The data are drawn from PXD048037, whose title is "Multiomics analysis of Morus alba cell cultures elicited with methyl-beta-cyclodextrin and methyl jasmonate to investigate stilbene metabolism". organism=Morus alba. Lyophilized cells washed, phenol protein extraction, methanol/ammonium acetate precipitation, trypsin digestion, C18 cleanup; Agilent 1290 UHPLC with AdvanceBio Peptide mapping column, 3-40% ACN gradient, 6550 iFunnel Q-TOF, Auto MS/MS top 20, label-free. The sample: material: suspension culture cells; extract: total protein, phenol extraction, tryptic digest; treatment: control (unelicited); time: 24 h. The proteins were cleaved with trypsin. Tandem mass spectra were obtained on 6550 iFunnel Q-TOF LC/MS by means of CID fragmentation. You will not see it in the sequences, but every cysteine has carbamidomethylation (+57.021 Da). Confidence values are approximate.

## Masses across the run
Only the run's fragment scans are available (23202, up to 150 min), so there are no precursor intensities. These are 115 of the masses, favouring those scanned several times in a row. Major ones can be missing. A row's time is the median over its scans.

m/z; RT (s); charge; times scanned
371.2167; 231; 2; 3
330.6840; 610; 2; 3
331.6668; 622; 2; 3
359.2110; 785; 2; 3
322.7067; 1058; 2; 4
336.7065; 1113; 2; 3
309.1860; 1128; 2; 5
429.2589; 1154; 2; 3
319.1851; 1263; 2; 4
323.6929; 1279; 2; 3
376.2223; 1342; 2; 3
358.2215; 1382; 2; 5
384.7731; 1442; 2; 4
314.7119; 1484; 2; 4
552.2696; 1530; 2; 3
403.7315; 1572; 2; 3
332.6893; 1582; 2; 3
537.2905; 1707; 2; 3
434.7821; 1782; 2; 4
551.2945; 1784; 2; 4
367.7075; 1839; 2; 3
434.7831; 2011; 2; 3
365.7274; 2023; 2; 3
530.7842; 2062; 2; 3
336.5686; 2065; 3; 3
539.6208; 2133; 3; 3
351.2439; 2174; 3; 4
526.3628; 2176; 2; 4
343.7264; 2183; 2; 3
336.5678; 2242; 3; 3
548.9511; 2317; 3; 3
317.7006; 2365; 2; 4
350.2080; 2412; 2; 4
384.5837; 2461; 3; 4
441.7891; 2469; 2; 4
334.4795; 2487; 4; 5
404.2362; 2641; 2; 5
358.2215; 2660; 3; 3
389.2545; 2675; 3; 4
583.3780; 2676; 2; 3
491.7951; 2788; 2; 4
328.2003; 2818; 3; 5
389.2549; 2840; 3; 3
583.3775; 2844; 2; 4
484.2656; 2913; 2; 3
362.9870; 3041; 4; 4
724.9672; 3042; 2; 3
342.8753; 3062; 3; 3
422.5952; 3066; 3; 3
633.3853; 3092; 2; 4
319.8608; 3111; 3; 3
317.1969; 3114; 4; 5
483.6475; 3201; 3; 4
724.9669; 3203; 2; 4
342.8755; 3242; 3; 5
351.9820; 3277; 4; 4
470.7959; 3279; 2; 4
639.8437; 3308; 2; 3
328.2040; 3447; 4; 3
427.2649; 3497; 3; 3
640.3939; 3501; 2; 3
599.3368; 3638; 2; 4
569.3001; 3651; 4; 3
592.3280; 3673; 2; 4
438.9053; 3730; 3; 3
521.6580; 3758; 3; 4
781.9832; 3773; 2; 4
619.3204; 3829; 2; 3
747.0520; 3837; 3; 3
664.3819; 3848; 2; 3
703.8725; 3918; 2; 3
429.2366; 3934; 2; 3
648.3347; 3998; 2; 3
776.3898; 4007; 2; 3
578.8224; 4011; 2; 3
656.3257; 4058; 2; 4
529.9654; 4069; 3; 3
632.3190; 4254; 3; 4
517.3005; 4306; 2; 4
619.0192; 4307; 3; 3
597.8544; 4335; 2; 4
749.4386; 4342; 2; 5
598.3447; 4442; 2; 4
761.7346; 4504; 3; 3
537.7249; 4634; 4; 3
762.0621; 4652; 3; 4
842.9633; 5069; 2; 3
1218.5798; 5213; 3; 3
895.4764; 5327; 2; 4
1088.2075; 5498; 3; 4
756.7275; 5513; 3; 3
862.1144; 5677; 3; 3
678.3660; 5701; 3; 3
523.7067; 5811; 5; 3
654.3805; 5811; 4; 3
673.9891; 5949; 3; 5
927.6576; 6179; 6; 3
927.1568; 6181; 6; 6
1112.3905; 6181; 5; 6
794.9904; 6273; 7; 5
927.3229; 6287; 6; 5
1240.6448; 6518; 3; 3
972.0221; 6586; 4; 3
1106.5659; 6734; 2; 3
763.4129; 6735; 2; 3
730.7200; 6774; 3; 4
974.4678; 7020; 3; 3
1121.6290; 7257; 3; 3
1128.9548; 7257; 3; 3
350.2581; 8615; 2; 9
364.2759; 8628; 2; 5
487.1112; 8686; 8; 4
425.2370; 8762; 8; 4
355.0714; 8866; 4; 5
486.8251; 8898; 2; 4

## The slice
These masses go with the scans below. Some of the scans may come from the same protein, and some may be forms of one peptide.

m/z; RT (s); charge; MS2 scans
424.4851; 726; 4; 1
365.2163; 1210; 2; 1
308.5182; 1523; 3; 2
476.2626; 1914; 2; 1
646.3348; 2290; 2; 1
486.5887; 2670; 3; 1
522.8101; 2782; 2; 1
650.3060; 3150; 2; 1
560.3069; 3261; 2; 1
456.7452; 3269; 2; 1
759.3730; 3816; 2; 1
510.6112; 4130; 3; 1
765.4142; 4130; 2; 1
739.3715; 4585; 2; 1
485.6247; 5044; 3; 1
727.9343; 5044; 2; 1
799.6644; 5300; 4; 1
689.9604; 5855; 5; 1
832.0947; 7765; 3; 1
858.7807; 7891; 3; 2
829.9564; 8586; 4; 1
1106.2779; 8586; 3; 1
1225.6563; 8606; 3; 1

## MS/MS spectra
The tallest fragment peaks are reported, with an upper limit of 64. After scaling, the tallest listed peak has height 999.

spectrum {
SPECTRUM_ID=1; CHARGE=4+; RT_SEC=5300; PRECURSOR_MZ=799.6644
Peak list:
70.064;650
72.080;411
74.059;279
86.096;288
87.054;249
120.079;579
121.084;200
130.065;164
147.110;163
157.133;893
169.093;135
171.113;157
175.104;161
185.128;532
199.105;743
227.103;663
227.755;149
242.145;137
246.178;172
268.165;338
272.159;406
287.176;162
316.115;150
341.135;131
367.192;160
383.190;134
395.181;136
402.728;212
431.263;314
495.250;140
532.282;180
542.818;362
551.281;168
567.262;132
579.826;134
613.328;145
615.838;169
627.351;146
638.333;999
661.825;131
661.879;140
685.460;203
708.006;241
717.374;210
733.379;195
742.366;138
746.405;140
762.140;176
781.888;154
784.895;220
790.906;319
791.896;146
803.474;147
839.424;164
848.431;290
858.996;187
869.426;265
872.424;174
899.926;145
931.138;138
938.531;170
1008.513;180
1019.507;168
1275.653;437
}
Fragment annotation: {"y1+": 147.110, "y1++": 74.059, "y2+": 246.178, "y4+": 431.263, "y7+": 746.405, "y9+": 1008.513, "y12+": 1275.653, "y12++": 638.333, "b2+": 185.128, "b13++": 717.374, "b14++": 790.906, "y14-H2O++": 742.366, "b3-H2O+": 268.165, "b15-NH3++": 839.424, "a2+": 157.133, "int AV": 171.113, "int PT": 199.105, "int PE": 227.103, "int TVA": 272.159, "int PAVD": 383.190, "immonium P": 70.064, "immonium V": 72.080, "immonium L/I": 86.096, "immonium N": 87.054, "immonium F": 120.079}
Best match: AITTGWLHPTINQFNPEPAVDFDTVANVK
Confidence: 90%

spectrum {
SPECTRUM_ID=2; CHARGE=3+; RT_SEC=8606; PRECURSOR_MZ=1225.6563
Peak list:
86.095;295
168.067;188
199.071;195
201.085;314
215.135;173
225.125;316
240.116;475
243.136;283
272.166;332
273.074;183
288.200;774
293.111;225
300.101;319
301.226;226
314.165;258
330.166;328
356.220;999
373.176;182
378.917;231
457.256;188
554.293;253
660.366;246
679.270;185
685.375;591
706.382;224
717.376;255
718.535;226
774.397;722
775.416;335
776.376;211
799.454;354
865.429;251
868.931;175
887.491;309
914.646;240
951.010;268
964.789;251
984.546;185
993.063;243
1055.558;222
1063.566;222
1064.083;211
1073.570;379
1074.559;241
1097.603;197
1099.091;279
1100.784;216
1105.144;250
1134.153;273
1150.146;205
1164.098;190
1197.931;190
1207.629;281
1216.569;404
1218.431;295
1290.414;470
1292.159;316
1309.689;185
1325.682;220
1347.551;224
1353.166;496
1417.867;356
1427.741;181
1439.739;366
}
Fragment annotation: {"y2+": 288.200, "y6+": 660.366, "y7+": 717.376, "y8+": 774.397, "y9+": 887.491, "y10+": 1073.570, "y14++": 775.416, "y24++": 1325.682, "b2+": 243.136, "b3+": 356.220, "b6+": 685.375, "b19++": 1063.566, "b20++": 1099.091, "y10-H2O+": 1055.558, "b2-H2O+": 225.125, "b5-H2O+": 554.293, "a2+": 215.135, "int LTD": 330.166, "immonium L/I": 86.095}
Best match: (ac)-SLLTDLLNLNLSDTTDKIIAEYIWIGGSGLDLR
Confidence: 90%

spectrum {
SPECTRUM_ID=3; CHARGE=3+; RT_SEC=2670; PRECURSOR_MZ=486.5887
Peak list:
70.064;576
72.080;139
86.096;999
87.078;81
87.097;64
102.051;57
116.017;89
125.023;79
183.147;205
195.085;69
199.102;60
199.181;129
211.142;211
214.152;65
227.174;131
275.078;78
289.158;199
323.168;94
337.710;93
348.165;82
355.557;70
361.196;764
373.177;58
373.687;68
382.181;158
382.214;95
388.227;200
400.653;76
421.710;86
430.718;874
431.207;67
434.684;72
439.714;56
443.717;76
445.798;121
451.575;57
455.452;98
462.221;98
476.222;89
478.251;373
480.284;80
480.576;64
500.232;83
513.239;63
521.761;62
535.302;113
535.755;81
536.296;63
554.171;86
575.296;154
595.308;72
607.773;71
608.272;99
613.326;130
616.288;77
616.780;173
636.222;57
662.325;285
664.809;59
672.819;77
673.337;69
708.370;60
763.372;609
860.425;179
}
Fragment annotation: {"y2+": 289.158, "y3+": 388.227, "y4+": 535.302, "y5++": 348.165, "y10++": 616.288, "y11++": 672.819, "b2+": 227.174, "b7++": 382.214, "b8++": 462.221, "b9++": 535.755, "y10-NH3++": 607.773, "b7-NH3++": 373.687, "a2+": 199.181, "precursor-H2O+++": 480.576, "immonium V": 72.080, "immonium L/I": 86.096, "y10-NH3++ isotope": 608.272}
Best match: IIGHDINCFVNR
Confidence: 90%

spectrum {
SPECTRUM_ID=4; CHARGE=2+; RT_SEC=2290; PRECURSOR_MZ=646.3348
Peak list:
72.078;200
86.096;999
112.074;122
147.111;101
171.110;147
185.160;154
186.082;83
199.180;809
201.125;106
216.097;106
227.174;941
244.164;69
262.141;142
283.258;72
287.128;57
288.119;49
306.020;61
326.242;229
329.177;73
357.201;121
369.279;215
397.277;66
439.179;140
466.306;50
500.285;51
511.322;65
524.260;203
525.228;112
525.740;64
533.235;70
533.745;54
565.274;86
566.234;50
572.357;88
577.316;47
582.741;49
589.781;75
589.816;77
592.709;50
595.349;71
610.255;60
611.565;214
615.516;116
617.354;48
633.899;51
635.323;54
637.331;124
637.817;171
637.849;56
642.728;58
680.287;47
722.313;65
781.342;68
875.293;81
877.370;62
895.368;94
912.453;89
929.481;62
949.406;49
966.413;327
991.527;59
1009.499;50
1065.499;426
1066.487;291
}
Fragment annotation: {"y1+": 147.111, "y2+": 262.141, "y6+": 680.287, "y7+": 781.342, "y8+": 895.368, "y9+": 966.413, "y10+": 1065.499, "y10++": 533.235, "y11++": 589.781, "b2+": 227.174, "b3+": 326.242, "b4+": 397.277, "b5+": 511.322, "b9+": 929.481, "y8-H2O+": 877.370, "y8-H2O++": 439.179, "y9-NH3+": 949.406, "b6-NH3+": 595.349, "b9-NH3+": 912.453, "a2+": 199.180, "precursor-H2O++": 637.331, "precursor-NH3++": 637.817, "int VA": 171.110, "int NT": 216.097, "immonium V": 72.078, "immonium L/I": 86.096}
Best match: ILVANTAMDTDK
Confidence: 99%

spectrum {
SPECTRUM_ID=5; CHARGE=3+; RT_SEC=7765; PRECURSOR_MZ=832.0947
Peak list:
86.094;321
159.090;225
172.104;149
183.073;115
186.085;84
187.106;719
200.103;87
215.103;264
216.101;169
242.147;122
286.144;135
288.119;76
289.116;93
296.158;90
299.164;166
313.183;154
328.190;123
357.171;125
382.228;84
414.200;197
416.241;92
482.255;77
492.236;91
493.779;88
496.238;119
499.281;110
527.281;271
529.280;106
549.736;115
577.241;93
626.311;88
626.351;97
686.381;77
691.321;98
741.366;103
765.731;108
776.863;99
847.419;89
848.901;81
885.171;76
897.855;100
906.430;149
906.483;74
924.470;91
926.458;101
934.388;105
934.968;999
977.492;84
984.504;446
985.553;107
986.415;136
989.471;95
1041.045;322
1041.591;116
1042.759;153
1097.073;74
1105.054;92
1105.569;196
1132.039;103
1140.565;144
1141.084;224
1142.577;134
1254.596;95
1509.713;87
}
Fragment annotation: {"y6+": 686.381, "y8+": 985.553, "y17++": 934.968, "y18++": 984.504, "y19++": 1041.045, "y20++": 1105.054, "b2+": 215.103, "b3+": 286.144, "b4+": 414.200, "b5+": 527.281, "b6+": 626.351, "b15+": 1509.713, "y17-NH3++": 926.458, "a2+": 187.106, "int AQ": 200.103, "int ATD": 288.119, "immonium L/I": 86.094, "immonium W": 159.090}
Best match: DVAQLVGFLATDAGEWINGQIVR + a sodium ion in place of a proton (+21.982 Da) (site open)
Confidence: 40%

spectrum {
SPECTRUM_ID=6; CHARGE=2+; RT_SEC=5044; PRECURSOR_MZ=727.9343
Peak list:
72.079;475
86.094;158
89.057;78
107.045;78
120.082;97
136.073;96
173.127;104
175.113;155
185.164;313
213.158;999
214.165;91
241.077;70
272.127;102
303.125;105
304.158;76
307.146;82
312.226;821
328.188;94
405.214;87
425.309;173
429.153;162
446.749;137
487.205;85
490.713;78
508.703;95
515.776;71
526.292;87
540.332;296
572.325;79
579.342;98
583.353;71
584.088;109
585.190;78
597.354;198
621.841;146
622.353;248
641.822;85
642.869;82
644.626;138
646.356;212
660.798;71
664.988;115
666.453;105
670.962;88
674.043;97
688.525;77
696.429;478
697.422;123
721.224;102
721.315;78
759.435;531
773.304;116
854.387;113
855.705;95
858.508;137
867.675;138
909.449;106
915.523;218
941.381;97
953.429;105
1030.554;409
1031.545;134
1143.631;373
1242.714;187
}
Fragment annotation: {"y2+": 304.158, "y3+": 405.214, "y5+": 646.356, "y6+": 759.435, "y7+": 858.508, "y8+": 915.523, "y9+": 1030.554, "y9++": 515.776, "y10+": 1143.631, "y10++": 572.325, "y11+": 1242.714, "b2+": 213.158, "b3+": 312.226, "b4+": 425.309, "b5+": 540.332, "b6+": 597.354, "b7+": 696.429, "b6-H2O+": 579.342, "a2+": 185.164, "int VLD": 328.188, "immonium V": 72.079, "immonium L/I": 86.094}
Best match: VLVLDGVIQLTER
Confidence: 99%

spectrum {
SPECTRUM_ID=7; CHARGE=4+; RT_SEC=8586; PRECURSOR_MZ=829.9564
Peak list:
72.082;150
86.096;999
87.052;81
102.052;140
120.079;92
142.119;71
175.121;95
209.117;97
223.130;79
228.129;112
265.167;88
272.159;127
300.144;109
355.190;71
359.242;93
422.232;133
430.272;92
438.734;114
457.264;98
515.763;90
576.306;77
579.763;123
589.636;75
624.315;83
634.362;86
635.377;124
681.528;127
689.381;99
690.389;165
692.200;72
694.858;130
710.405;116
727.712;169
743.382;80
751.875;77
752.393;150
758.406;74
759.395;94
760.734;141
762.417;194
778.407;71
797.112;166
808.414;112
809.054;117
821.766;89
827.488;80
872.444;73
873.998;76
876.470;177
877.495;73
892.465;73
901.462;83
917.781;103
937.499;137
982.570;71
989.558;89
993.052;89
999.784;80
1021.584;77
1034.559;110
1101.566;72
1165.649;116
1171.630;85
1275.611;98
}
Fragment annotation: {"y1+": 175.121, "y3+": 359.242, "y4+": 430.272, "y6+": 634.362, "y7+": 762.417, "y8+": 876.470, "y8++": 438.734, "y9+": 989.558, "b5+": 576.306, "b9++": 515.763, "b13++": 758.406, "b18++": 993.052, "y10-NH3+": 1101.566, "b16-NH3++": 892.465, "b19-H2O++": 1034.559, "int SAL": 272.159, "int LTIE": 457.264, "immonium V": 72.082, "immonium L/I": 86.096, "immonium F": 120.079}
Best match: IPEVHIPEDPFLQVVSALTIEINQGFAALR
Confidence: 90%

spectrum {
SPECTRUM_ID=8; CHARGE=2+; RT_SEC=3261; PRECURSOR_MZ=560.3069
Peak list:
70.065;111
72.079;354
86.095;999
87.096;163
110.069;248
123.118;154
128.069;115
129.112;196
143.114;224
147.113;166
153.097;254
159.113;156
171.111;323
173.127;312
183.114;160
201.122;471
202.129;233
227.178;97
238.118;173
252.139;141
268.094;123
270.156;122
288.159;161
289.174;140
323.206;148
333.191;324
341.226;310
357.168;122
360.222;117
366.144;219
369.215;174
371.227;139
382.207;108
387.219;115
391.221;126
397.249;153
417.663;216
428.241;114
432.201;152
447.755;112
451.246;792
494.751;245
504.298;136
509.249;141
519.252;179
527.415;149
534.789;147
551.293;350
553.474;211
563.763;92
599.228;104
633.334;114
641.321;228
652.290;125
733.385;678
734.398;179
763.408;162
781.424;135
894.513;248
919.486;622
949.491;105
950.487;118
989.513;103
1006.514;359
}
Fragment annotation: {"y1+": 147.113, "y2+": 333.191, "y4+": 519.252, "y6+": 733.385, "y8+": 919.486, "y9+": 1006.514, "b2+": 201.122, "b3+": 288.159, "b4+": 387.219, "y8-H2O++": 451.246, "y9-H2O++": 494.751, "b2-H2O+": 183.114, "b4-H2O+": 369.215, "a2+": 173.127, "precursor-H2O++": 551.293, "immonium V": 72.079, "immonium L/I": 86.095}
Best match: LSSVTIADWK
Confidence: 99%

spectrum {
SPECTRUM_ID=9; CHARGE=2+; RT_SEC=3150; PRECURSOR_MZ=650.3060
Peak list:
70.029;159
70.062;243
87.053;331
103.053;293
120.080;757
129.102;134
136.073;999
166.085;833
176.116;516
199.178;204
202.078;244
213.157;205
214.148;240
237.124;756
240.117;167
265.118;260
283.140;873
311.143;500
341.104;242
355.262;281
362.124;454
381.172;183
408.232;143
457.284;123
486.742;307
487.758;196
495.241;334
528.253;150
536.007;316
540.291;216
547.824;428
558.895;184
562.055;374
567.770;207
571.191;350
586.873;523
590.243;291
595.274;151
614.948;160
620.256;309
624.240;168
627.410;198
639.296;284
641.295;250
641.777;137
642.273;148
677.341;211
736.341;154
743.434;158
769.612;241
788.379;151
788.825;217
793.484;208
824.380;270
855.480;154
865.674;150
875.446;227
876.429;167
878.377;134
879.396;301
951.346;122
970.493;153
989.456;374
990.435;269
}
Fragment annotation: -
Best match: none found

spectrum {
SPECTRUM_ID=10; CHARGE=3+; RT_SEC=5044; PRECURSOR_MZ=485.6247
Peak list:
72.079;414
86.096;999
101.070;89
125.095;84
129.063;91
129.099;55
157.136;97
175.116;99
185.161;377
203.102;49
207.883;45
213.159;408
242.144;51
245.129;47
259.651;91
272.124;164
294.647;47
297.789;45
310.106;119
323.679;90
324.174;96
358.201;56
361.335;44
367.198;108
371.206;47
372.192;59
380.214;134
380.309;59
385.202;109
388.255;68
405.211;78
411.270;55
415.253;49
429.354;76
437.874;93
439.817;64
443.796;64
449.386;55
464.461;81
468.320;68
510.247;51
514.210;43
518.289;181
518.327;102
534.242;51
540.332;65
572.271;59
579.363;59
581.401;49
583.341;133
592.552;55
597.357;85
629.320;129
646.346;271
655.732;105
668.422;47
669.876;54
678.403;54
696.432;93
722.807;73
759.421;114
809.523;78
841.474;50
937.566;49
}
The same neutral mass as scan 6, in a different charge state and at about the same time. Recurring here: scan 6's b2+, b5+, b6+, b7+, y3+, y5+ and y6+.
Fragment annotation: {"y1+": 175.116, "y3+": 405.211, "y4+": 518.289, "y4++": 259.651, "y5+": 646.346, "y5++": 323.679, "y6+": 759.421, "y12++": 678.403, "b2+": 213.159, "b5+": 540.332, "b6+": 597.357, "b7+": 696.432, "b8+": 809.523, "b9+": 937.566, "y5-NH3+": 629.320, "y7-NH3+": 841.474, "y12-NH3++": 669.876, "a2+": 185.161, "int DGV": 272.124, "immonium V": 72.079, "immonium L/I": 86.096, "immonium Q": 101.070}
Best match: VLVLDGVIQLTER
Confidence: 99%

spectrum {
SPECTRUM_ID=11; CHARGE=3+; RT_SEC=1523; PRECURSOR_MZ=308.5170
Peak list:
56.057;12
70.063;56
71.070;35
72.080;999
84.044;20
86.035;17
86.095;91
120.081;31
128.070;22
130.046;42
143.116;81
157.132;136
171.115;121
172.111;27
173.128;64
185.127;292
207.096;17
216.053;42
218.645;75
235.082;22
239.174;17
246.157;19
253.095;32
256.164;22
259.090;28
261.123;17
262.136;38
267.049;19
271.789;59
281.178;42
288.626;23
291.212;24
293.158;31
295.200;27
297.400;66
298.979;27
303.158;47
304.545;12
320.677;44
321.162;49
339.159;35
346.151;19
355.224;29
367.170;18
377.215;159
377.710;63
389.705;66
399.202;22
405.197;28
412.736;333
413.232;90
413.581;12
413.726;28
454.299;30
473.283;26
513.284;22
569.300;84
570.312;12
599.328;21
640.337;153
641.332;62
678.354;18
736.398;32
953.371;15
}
Fragment annotation: {"y2+": 262.136, "y3+": 399.202, "y5+": 569.300, "y6+": 640.337, "y6++": 320.677, "y7++": 377.215, "y8++": 412.736, "b2+": 171.115, "y7-NH3+": 736.398, "a2+": 143.116, "int AL-CO": 157.132, "int AL": 185.127, "int HD": 253.095, "int ALA": 256.164, "immonium V": 72.080, "immonium L/I": 86.095}
Best match: VALAGLHDK
Confidence: 98%

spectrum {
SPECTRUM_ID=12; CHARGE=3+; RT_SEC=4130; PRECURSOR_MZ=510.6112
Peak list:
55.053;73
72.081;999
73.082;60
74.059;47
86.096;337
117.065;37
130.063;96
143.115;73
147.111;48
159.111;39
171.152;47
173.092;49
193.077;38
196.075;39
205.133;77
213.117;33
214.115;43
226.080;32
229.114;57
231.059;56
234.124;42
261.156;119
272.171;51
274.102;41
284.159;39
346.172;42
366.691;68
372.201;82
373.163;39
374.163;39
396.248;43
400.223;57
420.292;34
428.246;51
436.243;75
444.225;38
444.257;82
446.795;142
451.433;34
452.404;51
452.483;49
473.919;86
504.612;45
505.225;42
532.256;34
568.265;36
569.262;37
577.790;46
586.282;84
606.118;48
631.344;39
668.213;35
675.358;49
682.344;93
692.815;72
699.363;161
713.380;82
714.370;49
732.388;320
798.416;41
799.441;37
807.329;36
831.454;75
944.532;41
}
Fragment annotation: {"y1+": 147.111, "y1++": 74.059, "y3+": 261.156, "y6+": 631.344, "y7+": 732.388, "y7++": 366.691, "y8+": 831.454, "y9+": 944.532, "b3+": 274.102, "b4+": 373.163, "b6+": 586.282, "b7+": 699.363, "b8+": 798.416, "y7-H2O+": 714.370, "y14-NH3++": 713.380, "b6-H2O+": 568.265, "b6-NH3+": 569.262, "b7-NH3+": 682.344, "a2+": 117.065, "precursor-H2O+++": 504.612, "int VN": 214.115, "int NLVT": 428.246, "immonium V": 72.081, "immonium L/I": 86.096}
Best match: SGEVVNLVTQELGGK
Confidence: 99%

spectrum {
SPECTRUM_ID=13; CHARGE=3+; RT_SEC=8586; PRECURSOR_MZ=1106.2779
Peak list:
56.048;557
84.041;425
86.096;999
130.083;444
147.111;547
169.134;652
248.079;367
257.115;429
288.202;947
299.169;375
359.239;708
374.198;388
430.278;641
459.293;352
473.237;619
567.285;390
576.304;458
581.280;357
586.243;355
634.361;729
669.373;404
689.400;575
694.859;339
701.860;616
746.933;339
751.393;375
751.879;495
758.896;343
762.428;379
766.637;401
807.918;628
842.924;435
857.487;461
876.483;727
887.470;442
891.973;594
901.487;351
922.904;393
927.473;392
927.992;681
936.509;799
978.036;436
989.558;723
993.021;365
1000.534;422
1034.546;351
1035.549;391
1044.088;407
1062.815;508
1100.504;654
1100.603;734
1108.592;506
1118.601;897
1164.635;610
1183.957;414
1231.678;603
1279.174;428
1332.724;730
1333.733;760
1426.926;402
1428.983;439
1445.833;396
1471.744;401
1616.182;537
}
The same neutral mass as scan 7, at another charge and at about the same time. Recurring here: that scan's b5+, y3+, y4+, y6+, y7+, y8+ and y9+.
Fragment annotation: {"y2+": 288.202, "y3+": 359.239, "y4+": 430.278, "y6+": 634.361, "y7+": 762.428, "y8+": 876.483, "y9+": 989.558, "y10+": 1118.601, "y11+": 1231.678, "y12+": 1332.724, "y13+": 1445.833, "b5+": 576.304, "b6+": 689.400, "b14++": 807.918, "b17++": 936.509, "b18++": 993.021, "b21++": 1164.635, "b16-H2O++": 891.973, "b17-NH3++": 927.992, "b19-H2O++": 1034.546, "b24-NH3++": 1333.733, "precursor-NH3+++": 1100.603, "int DPFL": 473.237, "immonium L/I": 86.096}
Best match: IPEVHIPEDPFLQVVSALTIEINQGFAALR
Confidence: 90%

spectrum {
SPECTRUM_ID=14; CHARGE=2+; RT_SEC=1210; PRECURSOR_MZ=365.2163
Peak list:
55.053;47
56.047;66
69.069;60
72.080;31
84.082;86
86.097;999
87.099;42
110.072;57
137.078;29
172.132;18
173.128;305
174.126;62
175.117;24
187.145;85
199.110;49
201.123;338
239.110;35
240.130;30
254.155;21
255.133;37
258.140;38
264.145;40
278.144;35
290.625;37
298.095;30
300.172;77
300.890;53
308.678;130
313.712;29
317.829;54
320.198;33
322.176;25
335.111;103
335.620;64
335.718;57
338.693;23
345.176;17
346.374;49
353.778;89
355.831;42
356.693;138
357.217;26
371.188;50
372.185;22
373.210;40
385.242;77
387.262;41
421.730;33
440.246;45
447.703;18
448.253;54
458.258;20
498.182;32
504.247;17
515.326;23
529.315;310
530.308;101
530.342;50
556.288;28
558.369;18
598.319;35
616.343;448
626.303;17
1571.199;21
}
Fragment annotation: {"y1+": 175.117, "y5+": 529.315, "y6+": 616.343, "y6++": 308.678, "b2+": 201.123, "b3+": 258.140, "b4+": 345.176, "b5+": 458.258, "y6-H2O+": 598.319, "b3-H2O+": 240.130, "b5-H2O+": 440.246, "a2+": 173.128, "immonium L/I": 86.097, "immonium L/I isotope": 87.099}
Best match: ISGSLPR
Confidence: 95%

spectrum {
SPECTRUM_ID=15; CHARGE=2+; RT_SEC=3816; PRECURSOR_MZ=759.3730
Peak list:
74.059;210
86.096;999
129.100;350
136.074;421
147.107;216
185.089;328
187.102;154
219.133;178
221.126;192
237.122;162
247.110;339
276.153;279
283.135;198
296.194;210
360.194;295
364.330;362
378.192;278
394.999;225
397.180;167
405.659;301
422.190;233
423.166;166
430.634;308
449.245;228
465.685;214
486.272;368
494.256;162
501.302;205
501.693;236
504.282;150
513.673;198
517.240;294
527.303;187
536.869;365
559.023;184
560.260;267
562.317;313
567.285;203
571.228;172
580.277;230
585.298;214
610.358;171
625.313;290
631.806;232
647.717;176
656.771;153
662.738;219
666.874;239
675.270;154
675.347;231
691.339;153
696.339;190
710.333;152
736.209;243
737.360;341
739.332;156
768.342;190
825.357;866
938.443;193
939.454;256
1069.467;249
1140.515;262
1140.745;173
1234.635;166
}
Fragment annotation: {"y2+": 276.153, "y6+": 768.342, "y7+": 825.357, "y8+": 938.443, "y9+": 1069.467, "y10+": 1140.515, "b5+": 580.277, "y1-H2O+": 129.100, "b2-H2O+": 247.110, "b3-H2O+": 360.194, "b6-H2O+": 675.347, "a2+": 237.122, "immonium T": 74.059, "immonium L/I": 86.096, "immonium Y": 136.074}
Best match: YTIAMLGYAEEEK
Confidence: 90%

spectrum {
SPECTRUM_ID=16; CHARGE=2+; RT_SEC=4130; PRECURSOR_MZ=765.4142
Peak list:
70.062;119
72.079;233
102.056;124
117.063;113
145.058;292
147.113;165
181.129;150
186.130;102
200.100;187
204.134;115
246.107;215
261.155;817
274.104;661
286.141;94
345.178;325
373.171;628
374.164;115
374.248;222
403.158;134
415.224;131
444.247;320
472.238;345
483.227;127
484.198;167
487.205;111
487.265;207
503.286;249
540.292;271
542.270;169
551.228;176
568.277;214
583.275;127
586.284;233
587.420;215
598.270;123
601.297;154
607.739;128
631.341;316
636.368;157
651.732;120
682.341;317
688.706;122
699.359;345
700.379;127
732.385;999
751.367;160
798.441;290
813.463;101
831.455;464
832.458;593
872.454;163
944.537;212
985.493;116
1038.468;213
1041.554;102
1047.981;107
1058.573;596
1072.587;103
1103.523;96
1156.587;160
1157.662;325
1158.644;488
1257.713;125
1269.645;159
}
Same neutral mass as scan 12, at another charge and at about the same time. Recurring here: scan 12's b6+, b7+, y1+, y3+, y6+, y7+, y8+ and y9+.
Fragment annotation: {"y1+": 147.113, "y2+": 204.134, "y3+": 261.155, "y5+": 503.286, "y6+": 631.341, "y7+": 732.385, "y8+": 831.455, "y9+": 944.537, "y10+": 1058.573, "y11+": 1157.662, "b3+": 274.104, "b4+": 373.171, "b5+": 472.238, "b6+": 586.284, "b7+": 699.359, "b8+": 798.441, "b11+": 1156.587, "b12+": 1269.645, "y8-H2O+": 813.463, "y10-NH3+": 1041.554, "b6-H2O+": 568.277, "b7-NH3+": 682.341, "a3+": 246.107, "a4+": 345.178, "a5+": 444.247, "int GEV": 286.141, "immonium V": 72.079, "immonium E": 102.056}
Best match: SGEVVNLVTQELGGK
Confidence: 99%

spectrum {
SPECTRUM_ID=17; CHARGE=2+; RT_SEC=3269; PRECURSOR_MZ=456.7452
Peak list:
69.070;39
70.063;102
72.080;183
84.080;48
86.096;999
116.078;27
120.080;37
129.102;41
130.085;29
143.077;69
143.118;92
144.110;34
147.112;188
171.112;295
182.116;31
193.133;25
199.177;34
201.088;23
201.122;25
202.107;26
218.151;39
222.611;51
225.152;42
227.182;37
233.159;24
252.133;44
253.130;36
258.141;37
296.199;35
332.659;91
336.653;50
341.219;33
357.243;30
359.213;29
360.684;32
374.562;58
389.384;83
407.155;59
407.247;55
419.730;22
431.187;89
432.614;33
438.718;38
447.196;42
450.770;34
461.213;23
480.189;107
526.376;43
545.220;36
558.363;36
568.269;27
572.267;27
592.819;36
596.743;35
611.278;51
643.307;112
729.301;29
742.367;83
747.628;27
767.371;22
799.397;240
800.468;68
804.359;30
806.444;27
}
Fragment annotation: {"y1+": 147.112, "y4+": 572.267, "y5+": 643.307, "y6+": 742.367, "y7+": 799.397, "b2+": 171.112, "b4+": 341.219, "y1-H2O+": 129.102, "y1-NH3+": 130.085, "a2+": 143.118, "immonium V": 72.080, "immonium K-NH3": 84.080, "immonium L/I": 86.096, "immonium F": 120.080}
Best match: IGVADYFK
Confidence: 99%

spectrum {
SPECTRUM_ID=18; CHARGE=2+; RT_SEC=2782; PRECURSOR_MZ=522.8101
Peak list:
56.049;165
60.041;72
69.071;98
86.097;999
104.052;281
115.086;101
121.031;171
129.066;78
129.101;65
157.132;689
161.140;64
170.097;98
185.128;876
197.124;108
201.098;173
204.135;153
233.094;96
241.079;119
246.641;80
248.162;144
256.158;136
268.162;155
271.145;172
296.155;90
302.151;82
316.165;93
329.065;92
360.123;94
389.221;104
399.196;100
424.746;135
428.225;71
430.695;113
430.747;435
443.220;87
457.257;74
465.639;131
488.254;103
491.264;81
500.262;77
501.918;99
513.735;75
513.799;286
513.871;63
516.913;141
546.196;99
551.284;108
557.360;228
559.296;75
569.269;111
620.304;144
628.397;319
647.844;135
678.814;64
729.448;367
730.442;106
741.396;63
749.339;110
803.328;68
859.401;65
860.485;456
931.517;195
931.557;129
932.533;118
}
Fragment annotation: {"y2+": 248.162, "y5+": 557.360, "y6+": 628.397, "y7+": 729.448, "y8+": 860.485, "y8++": 430.747, "y9+": 931.517, "b2+": 185.128, "b3+": 316.165, "b5+": 488.254, "y1-H2O+": 129.101, "y9-H2O++": 457.257, "b4-H2O+": 399.196, "a2+": 157.132, "precursor-H2O++": 513.799, "int MT": 233.094, "int APV": 268.162, "immonium L/I": 86.097, "immonium M": 104.052}
Best match: IAMTAPVITK
Confidence: 99%

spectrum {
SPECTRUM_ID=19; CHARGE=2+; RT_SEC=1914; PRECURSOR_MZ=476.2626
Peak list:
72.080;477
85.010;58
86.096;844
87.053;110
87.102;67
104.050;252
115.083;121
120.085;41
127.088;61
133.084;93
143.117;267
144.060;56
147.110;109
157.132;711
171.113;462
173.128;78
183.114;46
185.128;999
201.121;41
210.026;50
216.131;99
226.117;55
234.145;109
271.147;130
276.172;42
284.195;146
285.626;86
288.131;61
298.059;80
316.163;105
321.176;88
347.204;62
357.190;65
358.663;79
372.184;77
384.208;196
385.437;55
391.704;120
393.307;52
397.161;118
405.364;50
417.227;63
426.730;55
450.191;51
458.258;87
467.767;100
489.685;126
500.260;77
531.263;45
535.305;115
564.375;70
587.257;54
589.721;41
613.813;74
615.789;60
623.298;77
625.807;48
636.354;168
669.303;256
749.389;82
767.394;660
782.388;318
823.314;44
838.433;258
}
Fragment annotation: {"y1+": 147.110, "y2+": 234.145, "y3+": 321.176, "y5+": 535.305, "y6+": 636.354, "y7+": 767.394, "y8+": 838.433, "b2+": 185.128, "y2-H2O+": 216.131, "y7-H2O+": 749.389, "a2+": 157.132, "int LS-CO": 173.128, "int LS-H2O": 183.114, "int LS": 201.121, "immonium L/I": 86.096}
Best match: IAMTTLSSK
Confidence: 99%

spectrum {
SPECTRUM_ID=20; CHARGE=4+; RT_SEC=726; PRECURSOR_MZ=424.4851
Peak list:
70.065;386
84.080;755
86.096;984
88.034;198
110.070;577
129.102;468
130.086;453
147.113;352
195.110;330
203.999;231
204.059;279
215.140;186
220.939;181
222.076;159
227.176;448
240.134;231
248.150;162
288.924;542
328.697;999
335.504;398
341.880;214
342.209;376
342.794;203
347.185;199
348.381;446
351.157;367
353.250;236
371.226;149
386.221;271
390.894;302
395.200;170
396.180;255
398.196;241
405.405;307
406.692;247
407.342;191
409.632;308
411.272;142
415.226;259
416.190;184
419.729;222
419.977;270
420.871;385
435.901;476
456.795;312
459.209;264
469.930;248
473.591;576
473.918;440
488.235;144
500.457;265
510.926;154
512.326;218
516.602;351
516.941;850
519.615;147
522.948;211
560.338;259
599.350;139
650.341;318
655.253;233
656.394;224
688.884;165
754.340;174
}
Fragment annotation: {"y1+": 147.113, "y6+": 656.394, "y6++": 328.697, "y8++": 456.795, "y10+++": 390.894, "y13+++": 519.615, "b3+": 395.200, "b10+++": 398.196, "b11+++": 435.901, "b12+++": 473.591, "b13+++": 516.602, "y1-H2O+": 129.102, "y1-NH3+": 130.086, "y3-H2O+": 371.226, "b2-H2O+": 248.150, "precursor-H2O++++": 419.729, "precursor-NH3++++": 419.977, "int KKPG": 411.272, "immonium P": 70.065, "immonium K-NH3": 84.080, "immonium L/I": 86.096, "immonium H": 110.070, "b13+++ isotope": 516.941}
Best match: HKEEEEKKPGLLEK at M+1
Confidence: 99%

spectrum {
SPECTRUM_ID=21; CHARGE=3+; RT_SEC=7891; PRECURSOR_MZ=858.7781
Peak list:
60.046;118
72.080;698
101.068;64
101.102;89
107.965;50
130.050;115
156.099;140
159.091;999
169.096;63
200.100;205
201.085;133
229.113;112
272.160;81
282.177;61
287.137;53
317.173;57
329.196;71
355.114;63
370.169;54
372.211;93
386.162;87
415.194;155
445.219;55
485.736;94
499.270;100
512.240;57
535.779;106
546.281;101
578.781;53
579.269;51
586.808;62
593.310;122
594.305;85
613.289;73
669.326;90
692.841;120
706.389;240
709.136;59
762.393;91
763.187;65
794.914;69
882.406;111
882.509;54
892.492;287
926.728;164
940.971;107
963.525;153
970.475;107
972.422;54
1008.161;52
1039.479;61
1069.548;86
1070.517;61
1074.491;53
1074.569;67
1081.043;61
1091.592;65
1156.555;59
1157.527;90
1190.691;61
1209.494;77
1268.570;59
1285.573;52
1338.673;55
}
Fragment annotation: {"y5+": 593.310, "y6+": 706.389, "y8+": 892.492, "y9+": 963.525, "y10+": 1091.592, "b2+": 229.113, "b3+": 415.194, "b4+": 512.240, "b5+": 613.289, "b8+": 972.422, "b10+": 1156.555, "b11+": 1285.573, "y10-NH3+": 1074.569, "int PA": 169.096, "int QA": 200.100, "int AE": 201.085, "int LPA": 282.177, "immonium V": 72.080, "immonium W": 159.091}
Best match: DIWPTTEEIAEVVQASVLPAMFK
Confidence: 99%

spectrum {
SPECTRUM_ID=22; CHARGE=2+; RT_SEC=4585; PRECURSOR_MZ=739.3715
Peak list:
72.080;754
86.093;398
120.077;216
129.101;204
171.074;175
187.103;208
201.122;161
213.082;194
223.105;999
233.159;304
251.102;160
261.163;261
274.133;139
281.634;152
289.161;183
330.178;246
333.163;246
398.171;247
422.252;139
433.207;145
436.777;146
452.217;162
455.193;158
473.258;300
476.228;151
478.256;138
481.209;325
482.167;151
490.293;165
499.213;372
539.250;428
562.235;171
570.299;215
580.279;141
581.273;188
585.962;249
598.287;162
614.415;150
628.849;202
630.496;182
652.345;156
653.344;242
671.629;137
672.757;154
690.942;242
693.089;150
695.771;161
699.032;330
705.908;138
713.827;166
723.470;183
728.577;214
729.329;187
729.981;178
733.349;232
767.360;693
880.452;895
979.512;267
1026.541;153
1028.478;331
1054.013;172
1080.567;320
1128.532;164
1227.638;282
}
Fragment annotation: {"y2+": 289.161, "y3+": 452.217, "y4+": 539.250, "y5+": 652.345, "y6+": 767.360, "y7+": 880.452, "y8+": 979.512, "y9+": 1080.567, "y10+": 1227.638, "b2+": 251.102, "b3+": 398.171, "b4+": 499.213, "b5+": 598.287, "b4-H2O+": 481.209, "b5-H2O+": 580.279, "a2+": 223.105, "int TV": 201.122, "immonium V": 72.080, "immonium L/I": 86.093}
Best match: SYFTVLDLSYNR
Confidence: 99%

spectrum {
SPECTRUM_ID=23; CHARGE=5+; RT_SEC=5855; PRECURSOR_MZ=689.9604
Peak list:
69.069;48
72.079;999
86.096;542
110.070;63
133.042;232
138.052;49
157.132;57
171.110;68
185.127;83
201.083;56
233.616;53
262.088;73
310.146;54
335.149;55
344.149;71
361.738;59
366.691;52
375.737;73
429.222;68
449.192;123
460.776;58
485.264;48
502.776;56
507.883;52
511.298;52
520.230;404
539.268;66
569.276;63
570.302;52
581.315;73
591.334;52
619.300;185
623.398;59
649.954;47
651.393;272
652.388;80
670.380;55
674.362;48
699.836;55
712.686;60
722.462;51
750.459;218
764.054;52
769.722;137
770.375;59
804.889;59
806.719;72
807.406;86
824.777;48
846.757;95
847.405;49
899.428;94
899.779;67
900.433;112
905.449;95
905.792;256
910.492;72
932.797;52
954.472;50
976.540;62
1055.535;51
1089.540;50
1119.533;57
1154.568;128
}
Fragment annotation: {"y2+": 335.149, "y3+": 449.192, "y4+": 520.230, "y5+": 619.300, "y6++": 366.691, "y7+": 847.405, "y9+": 1089.540, "y19+++": 769.722, "y22+++": 899.428, "b2+": 185.127, "b7+": 651.393, "b8+": 750.459, "b8++": 375.737, "b9+": 910.492, "b11++": 570.302, "b24+++": 905.449, "a2+": 157.132, "a7+": 623.398, "a8+": 722.462, "immonium V": 72.079, "immonium L/I": 86.096, "immonium H": 110.070, "immonium C(cam)": 133.042}
Best match: ALRPGGVVCTQAESIWLHMHIIEDIVANCR
Confidence: 90%

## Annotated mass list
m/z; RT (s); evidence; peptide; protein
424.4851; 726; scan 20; HKEEEEKKPGLLEK at M+1; Dehydrin ERD10 (W9RF95)
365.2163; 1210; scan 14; ISGSLPR; DNA-damage-repair/toleration protein (W9R010)
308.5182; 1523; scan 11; VALAGLHDK; Enoyl-CoA hydratase 2 (W9RF87)
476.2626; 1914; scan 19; IAMTTLSSK; CCT-beta (W9S424)
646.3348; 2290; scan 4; ILVANTAMDTDK; CCT-beta (W9S424)
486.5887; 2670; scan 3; IIGHDINCFVNR; a variant or close relative of CCT-beta (W9S424)
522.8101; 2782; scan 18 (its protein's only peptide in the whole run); IAMTAPVITK; Heme-binding-like protein (W9RGH7) (rests on one peptide)
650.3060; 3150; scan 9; unknown; -
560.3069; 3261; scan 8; LSSVTIADWK; DNA-damage-repair/toleration protein (W9R010)
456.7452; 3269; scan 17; IGVADYFK; Protein SRG1 (W9QY27)
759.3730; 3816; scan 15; YTIAMLGYAEEEK; Lactoylglutathione lyase (W9R364)
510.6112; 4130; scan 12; SGEVVNLVTQELGGK; Lactoylglutathione lyase (W9R364)
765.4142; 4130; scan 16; SGEVVNLVTQELGGK; Lactoylglutathione lyase (W9R364)
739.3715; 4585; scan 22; SYFTVLDLSYNR; DNA-damage-repair/toleration protein (W9R010)
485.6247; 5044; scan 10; VLVLDGVIQLTER; spermidine synthase (W9S1V8)
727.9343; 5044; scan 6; VLVLDGVIQLTER; spermidine synthase (W9S1V8)
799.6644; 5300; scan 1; AITTGWLHPTINQFNPEPAVDFDTVANVK; 3-oxoacyl-[acyl-carrier-protein] synthase (W9S6R3)
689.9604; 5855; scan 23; ALRPGGVVCTQAESIWLHMHIIEDIVANCR; spermidine synthase (W9S1V8)
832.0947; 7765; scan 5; DVAQLVGFLATDAGEWINGQIVR + a sodium ion in place of a proton (+21.982 Da) (site open) (only a guess); fructose-bisphosphate aldolase (W9RFS1), if the peptide is right
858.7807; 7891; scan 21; DIWPTTEEIAEVVQASVLPAMFK; Aconitate hydratase (W9RLC6)
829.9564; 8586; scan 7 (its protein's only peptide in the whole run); IPEVHIPEDPFLQVVSALTIEINQGFAALR; Reticulon-like protein (W9REA6) (rests on one peptide)
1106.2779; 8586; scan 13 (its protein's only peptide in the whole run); IPEVHIPEDPFLQVVSALTIEINQGFAALR; Reticulon-like protein (W9REA6) (rests on one peptide)
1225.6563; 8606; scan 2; (ac)-SLLTDLLNLNLSDTTDKIIAEYIWIGGSGLDLR; Glutamine synthetase (W9SNP7)

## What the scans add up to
- Scans 3, 4 and 19: 3 peptides of CCT-beta (L484_011662, W9S424, Morus notabilis) or of its close relatives.
- Scans 6, 10 and 23: 2 peptides of spermidine synthase (L484_027798, W9S1V8, Morus notabilis). These scans cover residues 91-103 and 226-255 of its 334 residues.
- Scans 8, 14 and 22: 3 peptides of DNA-damage-repair/toleration protein (L484_007962, W9R010, Morus notabilis). These scans cover residues 109-118, 192-198 and 299-310 of its 367 residues.
- Scans 12, 15 and 16: 2 peptides of Lactoylglutathione lyase (L484_018049, W9R364, Morus notabilis). These scans cover residues 193-205 and 239-253 of its 295 residues.